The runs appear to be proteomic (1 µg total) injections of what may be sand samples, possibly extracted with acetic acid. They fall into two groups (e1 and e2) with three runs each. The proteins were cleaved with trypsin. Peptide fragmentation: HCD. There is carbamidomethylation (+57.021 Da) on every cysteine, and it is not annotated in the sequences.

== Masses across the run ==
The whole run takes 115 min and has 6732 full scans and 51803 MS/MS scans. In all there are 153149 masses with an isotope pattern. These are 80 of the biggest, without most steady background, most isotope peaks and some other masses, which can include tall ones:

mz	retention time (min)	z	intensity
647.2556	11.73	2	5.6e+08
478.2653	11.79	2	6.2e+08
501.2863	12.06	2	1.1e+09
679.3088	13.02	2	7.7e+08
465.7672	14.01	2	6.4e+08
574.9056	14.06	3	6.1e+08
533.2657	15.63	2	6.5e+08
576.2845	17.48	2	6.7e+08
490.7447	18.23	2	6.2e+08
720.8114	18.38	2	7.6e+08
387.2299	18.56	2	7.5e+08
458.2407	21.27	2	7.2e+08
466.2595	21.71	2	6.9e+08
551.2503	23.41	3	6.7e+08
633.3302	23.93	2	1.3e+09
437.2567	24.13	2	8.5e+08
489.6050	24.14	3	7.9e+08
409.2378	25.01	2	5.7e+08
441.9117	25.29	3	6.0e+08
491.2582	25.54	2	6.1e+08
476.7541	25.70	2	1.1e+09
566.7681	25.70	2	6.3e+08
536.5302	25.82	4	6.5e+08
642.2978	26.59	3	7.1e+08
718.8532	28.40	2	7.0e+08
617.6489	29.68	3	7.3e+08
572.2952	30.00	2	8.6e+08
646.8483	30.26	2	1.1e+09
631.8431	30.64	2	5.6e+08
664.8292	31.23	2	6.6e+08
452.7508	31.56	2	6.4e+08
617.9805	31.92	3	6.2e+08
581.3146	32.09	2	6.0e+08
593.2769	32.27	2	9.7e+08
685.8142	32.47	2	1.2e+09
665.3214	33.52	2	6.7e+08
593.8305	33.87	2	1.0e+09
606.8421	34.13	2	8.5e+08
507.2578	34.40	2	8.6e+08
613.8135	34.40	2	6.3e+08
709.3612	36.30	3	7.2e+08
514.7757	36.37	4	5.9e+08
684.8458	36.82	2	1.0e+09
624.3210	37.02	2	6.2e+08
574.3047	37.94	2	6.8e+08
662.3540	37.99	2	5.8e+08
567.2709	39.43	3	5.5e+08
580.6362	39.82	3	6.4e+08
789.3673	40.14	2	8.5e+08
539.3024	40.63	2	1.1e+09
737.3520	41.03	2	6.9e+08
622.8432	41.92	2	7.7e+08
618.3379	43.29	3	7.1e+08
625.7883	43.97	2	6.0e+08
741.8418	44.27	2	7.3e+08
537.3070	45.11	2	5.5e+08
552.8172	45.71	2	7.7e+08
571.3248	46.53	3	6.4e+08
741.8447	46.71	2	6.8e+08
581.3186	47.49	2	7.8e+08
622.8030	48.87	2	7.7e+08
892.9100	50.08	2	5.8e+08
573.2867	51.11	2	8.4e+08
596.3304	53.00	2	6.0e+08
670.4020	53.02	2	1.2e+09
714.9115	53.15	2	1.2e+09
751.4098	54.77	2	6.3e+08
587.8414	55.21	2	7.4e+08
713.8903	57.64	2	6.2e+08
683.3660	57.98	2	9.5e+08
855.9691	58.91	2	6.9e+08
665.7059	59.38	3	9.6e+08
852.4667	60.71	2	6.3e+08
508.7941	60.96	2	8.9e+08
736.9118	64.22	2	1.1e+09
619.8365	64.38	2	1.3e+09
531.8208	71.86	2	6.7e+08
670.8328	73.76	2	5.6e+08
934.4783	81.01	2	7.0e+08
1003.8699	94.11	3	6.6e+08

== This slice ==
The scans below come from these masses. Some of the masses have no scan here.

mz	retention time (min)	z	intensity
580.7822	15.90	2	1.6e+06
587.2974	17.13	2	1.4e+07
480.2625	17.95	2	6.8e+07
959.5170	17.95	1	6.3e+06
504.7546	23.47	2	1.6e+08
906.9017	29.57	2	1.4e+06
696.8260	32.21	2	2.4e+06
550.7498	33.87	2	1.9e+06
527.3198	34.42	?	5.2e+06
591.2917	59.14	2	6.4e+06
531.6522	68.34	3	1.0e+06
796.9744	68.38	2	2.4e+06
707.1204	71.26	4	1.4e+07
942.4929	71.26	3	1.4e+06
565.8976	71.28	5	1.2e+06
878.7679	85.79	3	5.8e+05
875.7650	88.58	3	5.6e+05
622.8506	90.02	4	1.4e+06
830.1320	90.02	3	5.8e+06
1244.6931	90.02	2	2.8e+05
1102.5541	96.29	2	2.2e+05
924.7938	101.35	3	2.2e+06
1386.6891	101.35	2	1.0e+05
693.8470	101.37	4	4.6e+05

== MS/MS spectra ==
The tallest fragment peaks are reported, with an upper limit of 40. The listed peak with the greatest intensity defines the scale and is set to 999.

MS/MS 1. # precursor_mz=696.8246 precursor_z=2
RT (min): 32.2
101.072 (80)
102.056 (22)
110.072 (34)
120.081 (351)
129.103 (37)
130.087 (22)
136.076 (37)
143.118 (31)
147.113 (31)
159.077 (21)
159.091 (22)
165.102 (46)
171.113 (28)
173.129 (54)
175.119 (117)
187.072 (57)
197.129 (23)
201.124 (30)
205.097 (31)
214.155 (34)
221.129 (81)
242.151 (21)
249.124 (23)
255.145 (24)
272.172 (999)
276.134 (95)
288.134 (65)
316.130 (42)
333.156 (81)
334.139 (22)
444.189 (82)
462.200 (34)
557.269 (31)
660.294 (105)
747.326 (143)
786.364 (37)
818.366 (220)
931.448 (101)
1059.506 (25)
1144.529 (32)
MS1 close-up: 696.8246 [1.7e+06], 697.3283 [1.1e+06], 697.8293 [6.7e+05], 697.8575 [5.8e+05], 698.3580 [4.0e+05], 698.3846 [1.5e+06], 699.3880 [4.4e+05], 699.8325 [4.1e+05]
Leading candidate: EGFQLASGSEDPR
Estimated probability: 0.99
Fragment assignments:
101.072 → imm(Q)
102.056 → a1
120.081 → imm(F)
159.077 → a2
175.119 → y1
187.072 → b2
205.097 → GF internal
214.155 → QL-CO internal
242.151 → QL internal
255.145 → y2-NH3
272.172 → y2
276.134 → FQ internal
316.130 → b3-H2O
333.156 → GFQ internal
334.139 → b3
444.189 → b4-H2O
462.200 → b4
557.269 → b5-H2O
660.294 → y6
747.326 → y7
818.366 → y8
931.448 → y9
1059.506 → y10

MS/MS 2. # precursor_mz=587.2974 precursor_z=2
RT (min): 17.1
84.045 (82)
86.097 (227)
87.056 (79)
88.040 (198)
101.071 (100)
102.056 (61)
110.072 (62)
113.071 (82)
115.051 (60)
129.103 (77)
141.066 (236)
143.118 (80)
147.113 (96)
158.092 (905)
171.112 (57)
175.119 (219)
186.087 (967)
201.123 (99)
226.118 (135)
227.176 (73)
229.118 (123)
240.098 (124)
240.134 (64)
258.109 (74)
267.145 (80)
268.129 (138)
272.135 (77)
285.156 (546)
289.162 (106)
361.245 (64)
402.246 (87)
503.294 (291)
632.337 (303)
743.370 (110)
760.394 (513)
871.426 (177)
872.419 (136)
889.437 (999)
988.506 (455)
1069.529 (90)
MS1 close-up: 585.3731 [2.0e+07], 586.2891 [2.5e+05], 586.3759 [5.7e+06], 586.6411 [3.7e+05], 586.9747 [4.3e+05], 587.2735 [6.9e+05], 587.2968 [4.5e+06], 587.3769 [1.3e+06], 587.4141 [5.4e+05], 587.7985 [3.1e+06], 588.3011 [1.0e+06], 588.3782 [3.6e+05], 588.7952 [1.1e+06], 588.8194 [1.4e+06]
Leading candidate: NAVEQETLNR
Estimated probability: 0.99
Fragment assignments:
84.045 → imm(E-H2O)
86.097 → imm(L/I)
87.056 → a1
101.071 → imm(Q)
102.056 → imm(E)
143.118 → AV-CO internal
158.092 → a2
171.112 → AV internal
175.119 → y1
186.087 → b2
201.123 → VE-CO internal
229.118 → VE internal
240.098 → EQ-H2O internal
258.109 → EQ internal
267.145 → b3-H2O
268.129 → b3-NH3
272.135 → y2-NH3
285.156 → b3
289.162 → y2
402.246 → y3
503.294 → y4
632.337 → y5
743.370 → y6-NH3
760.394 → y6
871.426 → y7-H2O
872.419 → y7-NH3
889.437 → y7
988.506 → y8

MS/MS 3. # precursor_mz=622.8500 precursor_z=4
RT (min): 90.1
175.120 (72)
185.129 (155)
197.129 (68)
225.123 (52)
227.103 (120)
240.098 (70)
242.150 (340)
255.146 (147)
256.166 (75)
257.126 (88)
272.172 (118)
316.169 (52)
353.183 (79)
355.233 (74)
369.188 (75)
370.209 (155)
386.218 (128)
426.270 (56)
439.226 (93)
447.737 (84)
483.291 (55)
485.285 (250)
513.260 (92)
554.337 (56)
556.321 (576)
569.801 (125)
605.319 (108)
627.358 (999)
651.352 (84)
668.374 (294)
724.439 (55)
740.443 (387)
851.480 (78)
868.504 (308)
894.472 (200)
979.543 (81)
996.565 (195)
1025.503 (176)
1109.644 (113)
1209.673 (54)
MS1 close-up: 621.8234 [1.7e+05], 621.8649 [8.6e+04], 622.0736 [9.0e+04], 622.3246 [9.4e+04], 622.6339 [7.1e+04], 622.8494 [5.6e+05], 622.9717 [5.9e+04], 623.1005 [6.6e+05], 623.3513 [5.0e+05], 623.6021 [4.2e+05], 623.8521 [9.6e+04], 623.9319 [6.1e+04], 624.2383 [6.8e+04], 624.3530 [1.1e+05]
Leading candidate: ALIQQNPEMLAAVLQQLAAVNPR
Estimated probability: 0.99
Fragment assignments:
175.120 → y1
185.129 → b2
227.103 → PE internal
242.150 → IQ internal
255.146 → y2-NH3
256.166 → LAA internal
257.126 → QQ internal
272.172 → y2
316.169 → MLA internal
355.233 → LIQ internal
369.188 → y3-NH3
370.209 → IQQ internal
386.218 → y3
426.270 → b4
483.291 → LIQQ internal
485.285 → y4
554.337 → b5
556.321 → y5
627.358 → y6
651.352 → b6-NH3
668.374 → b6
740.443 → y7
851.480 → y8-NH3
868.504 → y8
894.472 → b8
979.543 → y9-NH3
996.565 → y9
1025.503 → b9
1109.644 → y10

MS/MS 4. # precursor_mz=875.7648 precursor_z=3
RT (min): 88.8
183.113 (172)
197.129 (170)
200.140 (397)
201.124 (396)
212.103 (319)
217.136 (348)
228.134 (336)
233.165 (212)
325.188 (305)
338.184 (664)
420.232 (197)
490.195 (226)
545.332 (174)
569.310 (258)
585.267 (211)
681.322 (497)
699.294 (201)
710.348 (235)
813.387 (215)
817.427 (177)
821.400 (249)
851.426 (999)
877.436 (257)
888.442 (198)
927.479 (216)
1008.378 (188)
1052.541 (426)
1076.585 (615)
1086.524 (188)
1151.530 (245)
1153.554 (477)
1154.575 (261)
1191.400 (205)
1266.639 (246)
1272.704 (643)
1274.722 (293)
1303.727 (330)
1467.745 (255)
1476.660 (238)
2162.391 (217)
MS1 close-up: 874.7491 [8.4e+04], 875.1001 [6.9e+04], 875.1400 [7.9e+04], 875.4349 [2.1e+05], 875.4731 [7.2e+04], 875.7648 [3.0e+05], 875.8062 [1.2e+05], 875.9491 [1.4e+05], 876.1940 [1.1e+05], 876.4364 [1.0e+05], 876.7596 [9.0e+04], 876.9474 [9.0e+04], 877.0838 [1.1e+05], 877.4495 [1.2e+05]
Leading candidate: CTEVECEVNSLNLGDVFILDLGK at M+1
Estimated probability: 0.60
Competing matches: none of these [0.40]
Fragment assignments:
490.195 → b4
545.332 → y5
1076.585 → y10
1303.727 → y12

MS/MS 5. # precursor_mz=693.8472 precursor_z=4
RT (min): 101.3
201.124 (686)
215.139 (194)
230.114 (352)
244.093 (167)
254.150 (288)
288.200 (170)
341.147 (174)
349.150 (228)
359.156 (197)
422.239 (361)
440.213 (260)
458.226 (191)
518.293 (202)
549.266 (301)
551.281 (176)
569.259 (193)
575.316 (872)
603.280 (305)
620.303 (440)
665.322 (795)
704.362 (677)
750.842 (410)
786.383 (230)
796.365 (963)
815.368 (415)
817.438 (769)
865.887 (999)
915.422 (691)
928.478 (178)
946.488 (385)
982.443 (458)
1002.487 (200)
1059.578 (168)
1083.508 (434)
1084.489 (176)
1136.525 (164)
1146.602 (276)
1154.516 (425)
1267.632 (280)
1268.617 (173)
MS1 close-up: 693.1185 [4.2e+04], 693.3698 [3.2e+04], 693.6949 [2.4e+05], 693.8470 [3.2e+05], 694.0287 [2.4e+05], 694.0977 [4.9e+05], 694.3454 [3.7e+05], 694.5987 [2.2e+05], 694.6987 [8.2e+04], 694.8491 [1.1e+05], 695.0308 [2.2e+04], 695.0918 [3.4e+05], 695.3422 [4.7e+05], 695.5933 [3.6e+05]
Leading candidate: ASLYNAISVEETQVLATWMNEFQK
Estimated probability: 0.90
Fragment assignments:
254.150 → b3-H2O
341.147 → ETQ-H2O internal
349.150 → YNA internal
359.156 → ETQ internal
422.239 → y3
458.226 → ETQV internal
549.266 → b5
551.281 → y4
569.259 → y9-NH3^2+
603.280 → b6-NH3
620.303 → b6
665.322 → y5
796.365 → y6
982.443 → y7
1136.525 → y9-H2O

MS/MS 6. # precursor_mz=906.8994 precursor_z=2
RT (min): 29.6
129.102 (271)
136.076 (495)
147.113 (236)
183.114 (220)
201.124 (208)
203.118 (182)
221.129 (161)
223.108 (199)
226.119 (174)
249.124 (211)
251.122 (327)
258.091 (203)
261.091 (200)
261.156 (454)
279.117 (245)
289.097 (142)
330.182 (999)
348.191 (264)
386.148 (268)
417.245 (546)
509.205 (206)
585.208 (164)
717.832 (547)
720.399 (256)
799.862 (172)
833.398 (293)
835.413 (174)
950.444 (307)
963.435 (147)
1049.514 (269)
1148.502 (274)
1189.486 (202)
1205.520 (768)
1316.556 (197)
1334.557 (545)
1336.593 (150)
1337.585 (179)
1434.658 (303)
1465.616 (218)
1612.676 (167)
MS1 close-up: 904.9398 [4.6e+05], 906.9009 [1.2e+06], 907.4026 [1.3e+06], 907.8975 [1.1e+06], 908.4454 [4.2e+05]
Leading candidate: VTFMEGGEECQQGVNK
Estimated probability: 0.99
Fragment assignments:
129.102 → y1-H2O
147.113 → y1
183.114 → b2-H2O
201.124 → b2
221.129 → TF-CO internal
249.124 → TF internal
251.122 → FM-CO internal
261.091 → ME internal
261.156 → y2
279.117 → FM internal
289.097 → CQ internal
330.182 → b3-H2O
348.191 → b3
417.245 → y4
509.205 → TFME internal
833.398 → y7
1148.502 → y10
1205.520 → y11
1316.556 → y12-H2O
1334.557 → y12
1465.616 → y13
1612.676 → y14

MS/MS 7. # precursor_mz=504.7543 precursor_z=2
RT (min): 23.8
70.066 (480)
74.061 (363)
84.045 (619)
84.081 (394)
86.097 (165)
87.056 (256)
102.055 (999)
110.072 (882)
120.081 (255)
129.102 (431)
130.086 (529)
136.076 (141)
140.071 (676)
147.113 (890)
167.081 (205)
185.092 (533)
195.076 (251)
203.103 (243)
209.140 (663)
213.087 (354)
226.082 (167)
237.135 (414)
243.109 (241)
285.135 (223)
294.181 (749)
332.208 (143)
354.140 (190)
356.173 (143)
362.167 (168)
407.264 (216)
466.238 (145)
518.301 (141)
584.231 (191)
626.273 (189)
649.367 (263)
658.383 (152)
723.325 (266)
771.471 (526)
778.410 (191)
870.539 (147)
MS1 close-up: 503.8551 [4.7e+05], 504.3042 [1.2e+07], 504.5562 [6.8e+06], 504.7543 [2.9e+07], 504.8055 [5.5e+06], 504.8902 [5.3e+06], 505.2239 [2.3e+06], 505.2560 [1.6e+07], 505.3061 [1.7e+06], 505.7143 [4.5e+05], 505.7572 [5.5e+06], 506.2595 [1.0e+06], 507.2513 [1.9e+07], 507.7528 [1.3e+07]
Leading candidate: ETENQLFK
Estimated probability: 0.99
Fragment assignments:
74.061 → imm(T)
84.045 → imm(E-H2O)
84.081 → imm(K-NH3)
86.097 → imm(L/I)
87.056 → imm(N)
102.055 → a1
120.081 → imm(F)
129.102 → y1-H2O
130.086 → y1-NH3
147.113 → y1
203.103 → a2
213.087 → b2-H2O
294.181 → y2
407.264 → y3
518.301 → y4-NH3
584.231 → b5-H2O
649.367 → y5
778.410 → y6
Likely also present: HFAMSTNPCYQR (3+), giving b2 285.135, b3 356.173, y3 466.238, y4 626.273, y5 723.325

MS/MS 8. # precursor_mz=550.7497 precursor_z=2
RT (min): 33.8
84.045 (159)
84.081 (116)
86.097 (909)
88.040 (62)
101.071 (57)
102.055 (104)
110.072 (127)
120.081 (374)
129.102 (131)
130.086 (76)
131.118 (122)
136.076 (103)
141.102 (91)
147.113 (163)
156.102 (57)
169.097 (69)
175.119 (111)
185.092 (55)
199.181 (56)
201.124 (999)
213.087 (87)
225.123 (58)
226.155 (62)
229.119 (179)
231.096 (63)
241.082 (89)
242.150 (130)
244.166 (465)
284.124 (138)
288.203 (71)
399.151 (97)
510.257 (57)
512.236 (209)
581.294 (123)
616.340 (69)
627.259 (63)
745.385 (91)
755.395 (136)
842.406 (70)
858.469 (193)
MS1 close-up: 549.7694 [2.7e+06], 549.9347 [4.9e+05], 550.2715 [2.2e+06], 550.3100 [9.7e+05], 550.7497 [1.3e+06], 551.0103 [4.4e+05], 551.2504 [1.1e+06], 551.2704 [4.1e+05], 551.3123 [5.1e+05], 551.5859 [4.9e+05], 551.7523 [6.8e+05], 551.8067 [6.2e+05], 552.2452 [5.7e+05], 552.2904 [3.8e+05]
Leading candidate: EEGGFADTFK
Estimated probability: 0.90
Fragment assignments:
84.045 → imm(E-H2O)
84.081 → imm(K-NH3)
88.040 → imm(D)
102.055 → a1
120.081 → imm(F)
129.102 → y1-H2O
130.086 → y1-NH3
147.113 → y1
231.096 → a2
241.082 → b2-H2O
510.257 → y4
581.294 → y5
842.406 → y8

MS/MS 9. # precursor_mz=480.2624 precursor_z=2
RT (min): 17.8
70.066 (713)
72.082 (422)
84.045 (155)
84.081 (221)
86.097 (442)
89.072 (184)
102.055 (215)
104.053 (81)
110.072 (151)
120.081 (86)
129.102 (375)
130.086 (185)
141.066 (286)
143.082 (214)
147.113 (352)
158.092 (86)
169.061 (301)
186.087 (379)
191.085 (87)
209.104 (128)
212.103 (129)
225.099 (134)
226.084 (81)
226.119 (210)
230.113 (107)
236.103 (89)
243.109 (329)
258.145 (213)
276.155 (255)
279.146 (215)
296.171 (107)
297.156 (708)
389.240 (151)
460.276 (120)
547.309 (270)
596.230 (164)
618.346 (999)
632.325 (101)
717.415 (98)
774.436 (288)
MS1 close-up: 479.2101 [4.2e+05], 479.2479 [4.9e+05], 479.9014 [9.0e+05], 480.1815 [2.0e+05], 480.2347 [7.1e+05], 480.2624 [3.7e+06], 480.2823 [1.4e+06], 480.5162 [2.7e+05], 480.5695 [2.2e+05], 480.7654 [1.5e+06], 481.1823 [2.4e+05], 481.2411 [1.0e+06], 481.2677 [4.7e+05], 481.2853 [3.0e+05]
Leading candidate: ANGVASALEK
Estimated probability: 0.99
Fragment assignments:
72.082 → imm(V)
84.045 → imm(E-H2O)
84.081 → imm(K-NH3)
86.097 → imm(L/I)
102.055 → imm(E)
129.102 → y1-H2O
130.086 → y1-NH3
147.113 → y1
158.092 → a2
169.061 → b2-NH3
186.087 → b2
212.103 → ASA-H2O internal
225.099 → b3-H2O
226.084 → b3-NH3
230.113 → ASA internal
243.109 → b3
258.145 → y2-H2O
276.155 → y2
389.240 → y3
460.276 → y4
547.309 → y5
618.346 → y6
717.415 → y7
774.436 → y8

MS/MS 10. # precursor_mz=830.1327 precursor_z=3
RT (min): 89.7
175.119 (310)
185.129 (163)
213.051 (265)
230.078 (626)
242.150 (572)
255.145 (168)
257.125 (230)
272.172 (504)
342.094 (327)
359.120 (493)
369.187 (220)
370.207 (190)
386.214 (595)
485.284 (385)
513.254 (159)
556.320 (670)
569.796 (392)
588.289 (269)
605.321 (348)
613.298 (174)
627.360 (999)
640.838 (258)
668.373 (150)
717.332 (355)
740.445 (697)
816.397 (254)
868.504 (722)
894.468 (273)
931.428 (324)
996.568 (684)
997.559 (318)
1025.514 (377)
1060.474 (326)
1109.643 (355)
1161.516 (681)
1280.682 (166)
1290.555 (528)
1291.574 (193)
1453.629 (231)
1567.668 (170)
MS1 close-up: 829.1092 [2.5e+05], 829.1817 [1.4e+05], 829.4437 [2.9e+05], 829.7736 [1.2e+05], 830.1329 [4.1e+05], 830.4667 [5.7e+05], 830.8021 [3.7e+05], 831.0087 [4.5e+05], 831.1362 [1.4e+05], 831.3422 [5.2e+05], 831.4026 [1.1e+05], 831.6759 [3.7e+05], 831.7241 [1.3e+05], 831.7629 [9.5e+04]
Same neutral mass as scan 3, in a different charge state and at about the same time. The peaks in common include scan 3's y3, y4, y5, y6, y7, y8, y9 and y10.
Leading candidate: ALIQQNPEMLAAVLQQLAAVNPR
Estimated probability: 0.99
Fragment assignments:
175.119 → y1
185.129 → b2
242.150 → IQ internal
255.145 → y2-NH3
257.125 → QQ internal
272.172 → y2
369.187 → y3-NH3
370.207 → IQQ internal
386.214 → y3
485.284 → y4
556.320 → y5
613.298 → PEMLAA internal
627.360 → y6
668.373 → b6
740.445 → y7
868.504 → y8
894.468 → b8
996.568 → y9
1025.514 → b9
1109.643 → y10
1280.682 → b12
Likely also present: DNEFMTADNYETEDVEEFHR (3+), giving b2 230.078, b3 359.120, y4 588.289, y5 717.332, y6 816.397, y7 931.428, y8 1060.474, y9 1161.516, y10 1290.555, y11 1453.629, y12 1567.668

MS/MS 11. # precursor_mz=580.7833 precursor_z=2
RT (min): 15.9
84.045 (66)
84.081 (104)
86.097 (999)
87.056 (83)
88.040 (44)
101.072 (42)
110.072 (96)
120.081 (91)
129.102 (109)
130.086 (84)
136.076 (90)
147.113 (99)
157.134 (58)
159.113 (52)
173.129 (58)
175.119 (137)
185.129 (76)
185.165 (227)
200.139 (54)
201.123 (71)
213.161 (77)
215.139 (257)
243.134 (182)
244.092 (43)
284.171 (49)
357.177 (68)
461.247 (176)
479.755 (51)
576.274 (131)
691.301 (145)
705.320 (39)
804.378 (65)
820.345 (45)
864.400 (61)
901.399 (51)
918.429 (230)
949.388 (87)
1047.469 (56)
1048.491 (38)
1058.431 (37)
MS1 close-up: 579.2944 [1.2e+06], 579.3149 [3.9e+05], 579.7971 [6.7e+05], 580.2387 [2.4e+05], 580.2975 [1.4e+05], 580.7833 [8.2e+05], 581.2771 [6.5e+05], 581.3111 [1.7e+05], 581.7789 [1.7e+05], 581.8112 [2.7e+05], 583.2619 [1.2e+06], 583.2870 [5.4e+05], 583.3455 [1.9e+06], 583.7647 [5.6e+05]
Leading candidate: IENLDDGTQR
Estimated probability: 0.99
Fragment assignments:
84.045 → imm(E-H2O)
86.097 → imm(L/I)
87.056 → imm(N)
88.040 → imm(D)
101.072 → imm(Q)
175.119 → y1
215.139 → a2
243.134 → b2
244.092 → EN internal
357.177 → b3
461.247 → y4
576.274 → y5
691.301 → y6
804.378 → y7
901.399 → y8-NH3
918.429 → y8
1047.469 → y9

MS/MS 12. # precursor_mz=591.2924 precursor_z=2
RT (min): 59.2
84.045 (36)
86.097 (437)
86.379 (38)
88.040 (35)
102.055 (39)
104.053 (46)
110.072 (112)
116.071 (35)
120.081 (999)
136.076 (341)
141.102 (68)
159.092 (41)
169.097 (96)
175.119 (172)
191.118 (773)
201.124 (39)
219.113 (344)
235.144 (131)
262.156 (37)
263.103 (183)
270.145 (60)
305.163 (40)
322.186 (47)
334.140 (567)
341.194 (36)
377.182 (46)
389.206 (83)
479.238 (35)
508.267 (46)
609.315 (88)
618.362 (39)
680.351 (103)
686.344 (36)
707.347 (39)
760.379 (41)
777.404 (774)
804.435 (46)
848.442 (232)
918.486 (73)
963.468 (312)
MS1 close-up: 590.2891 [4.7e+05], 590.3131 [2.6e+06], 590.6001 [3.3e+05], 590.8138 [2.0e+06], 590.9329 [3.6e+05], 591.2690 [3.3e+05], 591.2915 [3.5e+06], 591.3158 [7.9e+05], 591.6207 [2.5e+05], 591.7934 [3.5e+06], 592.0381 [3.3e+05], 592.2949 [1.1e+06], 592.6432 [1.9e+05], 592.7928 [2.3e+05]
Leading candidate: AFDAPATWFR
Estimated probability: 0.99
Fragment assignments:
88.040 → imm(D)
120.081 → imm(F)
141.102 → AP-CO internal
159.092 → imm(W)
169.097 → AP internal
175.119 → y1
191.118 → a2
219.113 → b2
263.103 → FD internal
270.145 → PAT internal
305.163 → y2-NH3
322.186 → y2
334.140 → b3
389.206 → y6^2+
508.267 → y3
609.315 → y4
680.351 → y5
760.379 → y6-NH3
777.404 → y6
848.442 → y7
963.468 → y8

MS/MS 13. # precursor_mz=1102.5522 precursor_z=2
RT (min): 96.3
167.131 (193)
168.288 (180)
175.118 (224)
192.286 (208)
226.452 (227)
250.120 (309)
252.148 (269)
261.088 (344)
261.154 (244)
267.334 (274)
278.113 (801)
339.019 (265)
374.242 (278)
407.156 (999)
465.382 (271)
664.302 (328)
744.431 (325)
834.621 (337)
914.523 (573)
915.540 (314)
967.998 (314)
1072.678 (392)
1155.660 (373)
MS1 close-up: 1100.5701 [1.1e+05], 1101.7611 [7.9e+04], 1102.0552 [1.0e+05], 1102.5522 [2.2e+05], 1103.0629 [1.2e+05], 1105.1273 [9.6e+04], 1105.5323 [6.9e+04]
Leading candidate: NYEYYDSLLQGIIQELNK at M+1
Estimated probability: 0.90
Fragment assignments:
250.120 → a2
261.088 → b2-NH3
261.154 → y2
278.113 → b2
374.242 → y3
407.156 → b3
744.431 → y6
914.523 → y8
1155.660 → y10

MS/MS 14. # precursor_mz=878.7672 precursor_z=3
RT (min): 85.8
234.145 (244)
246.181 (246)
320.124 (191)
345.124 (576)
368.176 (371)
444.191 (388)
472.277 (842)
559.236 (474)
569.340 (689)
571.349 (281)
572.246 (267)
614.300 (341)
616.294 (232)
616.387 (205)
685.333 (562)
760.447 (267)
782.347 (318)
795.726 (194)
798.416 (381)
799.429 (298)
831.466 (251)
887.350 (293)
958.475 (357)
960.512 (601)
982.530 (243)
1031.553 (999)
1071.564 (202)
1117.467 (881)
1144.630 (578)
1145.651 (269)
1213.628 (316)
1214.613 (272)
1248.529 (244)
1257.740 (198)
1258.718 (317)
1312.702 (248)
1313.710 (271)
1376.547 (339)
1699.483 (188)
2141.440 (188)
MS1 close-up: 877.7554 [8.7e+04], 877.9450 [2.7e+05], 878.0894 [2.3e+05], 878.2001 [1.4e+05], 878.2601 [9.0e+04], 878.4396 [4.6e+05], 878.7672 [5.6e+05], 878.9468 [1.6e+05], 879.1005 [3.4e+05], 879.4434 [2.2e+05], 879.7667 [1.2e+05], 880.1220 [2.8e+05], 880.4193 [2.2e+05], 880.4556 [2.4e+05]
Leading candidate: MVHN[Deamidated]GIEYGDMQLIAEAYHLLSK at M+1
Estimated probability: 0.90
Fragment assignments:
234.145 → y2
368.176 → b3
559.236 → b10^2+
760.447 → y6
782.347 → b7
831.466 → y7
960.512 → y8
1031.553 → y9
1117.467 → b10
1144.630 → y10
1257.740 → y11
1376.547 → b12

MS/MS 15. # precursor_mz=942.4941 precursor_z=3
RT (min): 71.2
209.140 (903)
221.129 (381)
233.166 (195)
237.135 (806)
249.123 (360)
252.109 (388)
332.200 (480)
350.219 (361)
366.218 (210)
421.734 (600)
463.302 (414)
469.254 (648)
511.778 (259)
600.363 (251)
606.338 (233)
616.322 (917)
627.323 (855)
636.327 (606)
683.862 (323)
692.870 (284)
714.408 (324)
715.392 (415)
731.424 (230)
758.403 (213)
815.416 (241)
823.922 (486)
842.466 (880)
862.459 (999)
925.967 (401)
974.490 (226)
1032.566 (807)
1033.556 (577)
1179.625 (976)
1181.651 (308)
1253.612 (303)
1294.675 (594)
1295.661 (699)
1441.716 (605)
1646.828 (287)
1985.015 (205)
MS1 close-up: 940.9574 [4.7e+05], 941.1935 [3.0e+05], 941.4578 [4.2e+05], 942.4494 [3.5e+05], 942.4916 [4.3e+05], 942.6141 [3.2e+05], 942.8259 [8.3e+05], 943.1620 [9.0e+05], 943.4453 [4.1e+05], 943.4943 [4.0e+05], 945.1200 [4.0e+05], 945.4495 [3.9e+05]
Leading candidate: HVLIHNQPTSGSLFDFGLFVFHNAK
Estimated probability: 0.99
Fragment assignments:
209.140 → a2
237.135 → b2
252.109 → HN internal
350.219 → b3
421.734 → b7^2+
463.302 → b4
469.254 → y4
511.778 → b9-H2O^2+
600.363 → b5
616.322 → y5
627.323 → b12-H2O^2+
636.327 → b12^2+
683.862 → b13-H2O^2+
692.870 → b13^2+
714.408 → b6
715.392 → y6
815.416 → b15-NH3^2+
823.922 → b15^2+
842.466 → b7
862.459 → y7
925.967 → b17^2+
1032.566 → y9
1179.625 → y10
1294.675 → y11
1295.661 → b23-H2O^2+
1441.716 → y12
1646.828 → b15

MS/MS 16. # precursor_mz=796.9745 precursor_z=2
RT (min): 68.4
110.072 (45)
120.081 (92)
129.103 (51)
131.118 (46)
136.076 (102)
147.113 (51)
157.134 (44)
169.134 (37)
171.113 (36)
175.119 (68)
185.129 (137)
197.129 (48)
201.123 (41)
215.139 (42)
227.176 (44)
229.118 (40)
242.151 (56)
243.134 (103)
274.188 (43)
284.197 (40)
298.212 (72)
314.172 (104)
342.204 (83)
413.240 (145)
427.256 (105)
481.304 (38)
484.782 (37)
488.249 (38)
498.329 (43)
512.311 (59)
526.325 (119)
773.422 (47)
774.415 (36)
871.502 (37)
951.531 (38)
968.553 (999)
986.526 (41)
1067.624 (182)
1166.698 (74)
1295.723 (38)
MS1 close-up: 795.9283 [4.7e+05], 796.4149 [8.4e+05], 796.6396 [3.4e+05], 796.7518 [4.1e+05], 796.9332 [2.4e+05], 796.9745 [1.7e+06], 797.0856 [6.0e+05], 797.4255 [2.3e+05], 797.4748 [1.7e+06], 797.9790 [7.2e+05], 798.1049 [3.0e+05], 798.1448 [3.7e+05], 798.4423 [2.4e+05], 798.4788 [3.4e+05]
Leading candidate: LALEVVPGAIINEVR
Estimated probability: 0.99
Fragment assignments:
157.134 → a2
169.134 → VP-CO internal
175.119 → y1
185.129 → b2
197.129 → VP internal
201.123 → EV-CO internal
215.139 → LE-CO internal
227.176 → II internal
229.118 → EV internal
242.151 → GAI internal
243.134 → LE internal
274.188 → y2
298.212 → b3
314.172 → ALE internal
342.204 → LEV internal
413.240 → ALEV internal
427.256 → b4
484.782 → y9^2+
498.329 → a5
526.325 → b5
871.502 → y8
951.531 → y9-NH3
968.553 → y9
1067.624 → y10
1166.698 → y11

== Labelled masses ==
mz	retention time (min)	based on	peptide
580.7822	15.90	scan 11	IENLDDGTQR
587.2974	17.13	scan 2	NAVEQETLNR
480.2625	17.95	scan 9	ANGVASALEK
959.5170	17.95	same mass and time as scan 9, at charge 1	ANGVASALEK
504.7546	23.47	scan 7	ETENQLFK
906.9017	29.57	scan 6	VTFMEGGEECQQGVNK
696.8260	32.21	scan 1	EGFQLASGSEDPR
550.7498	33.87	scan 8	EEGGFADTFK
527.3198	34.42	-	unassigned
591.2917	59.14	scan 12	AFDAPATWFR
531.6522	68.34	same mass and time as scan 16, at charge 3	LALEVVPGAIINEVR
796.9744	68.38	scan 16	LALEVVPGAIINEVR
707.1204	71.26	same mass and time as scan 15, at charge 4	HVLIHNQPTSGSLFDFGLFVFHNAK
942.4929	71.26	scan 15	HVLIHNQPTSGSLFDFGLFVFHNAK
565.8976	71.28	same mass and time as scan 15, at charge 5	HVLIHNQPTSGSLFDFGLFVFHNAK
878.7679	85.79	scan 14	MVHN[Deamidated]GIEYGDMQLIAEAYHLLSK at M+1
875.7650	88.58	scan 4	CTEVECEVNSLNLGDVFILDLGK at M+1 (uncertain)
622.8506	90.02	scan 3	ALIQQNPEMLAAVLQQLAAVNPR
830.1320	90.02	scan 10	ALIQQNPEMLAAVLQQLAAVNPR
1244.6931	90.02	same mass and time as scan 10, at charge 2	ALIQQNPEMLAAVLQQLAAVNPR
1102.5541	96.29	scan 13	NYEYYDSLLQGIIQELNK at M+1
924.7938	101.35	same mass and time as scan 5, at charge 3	ASLYNAISVEETQVLATWMNEFQK
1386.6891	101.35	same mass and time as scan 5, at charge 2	ASLYNAISVEETQVLATWMNEFQK
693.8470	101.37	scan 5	ASLYNAISVEETQVLATWMNEFQK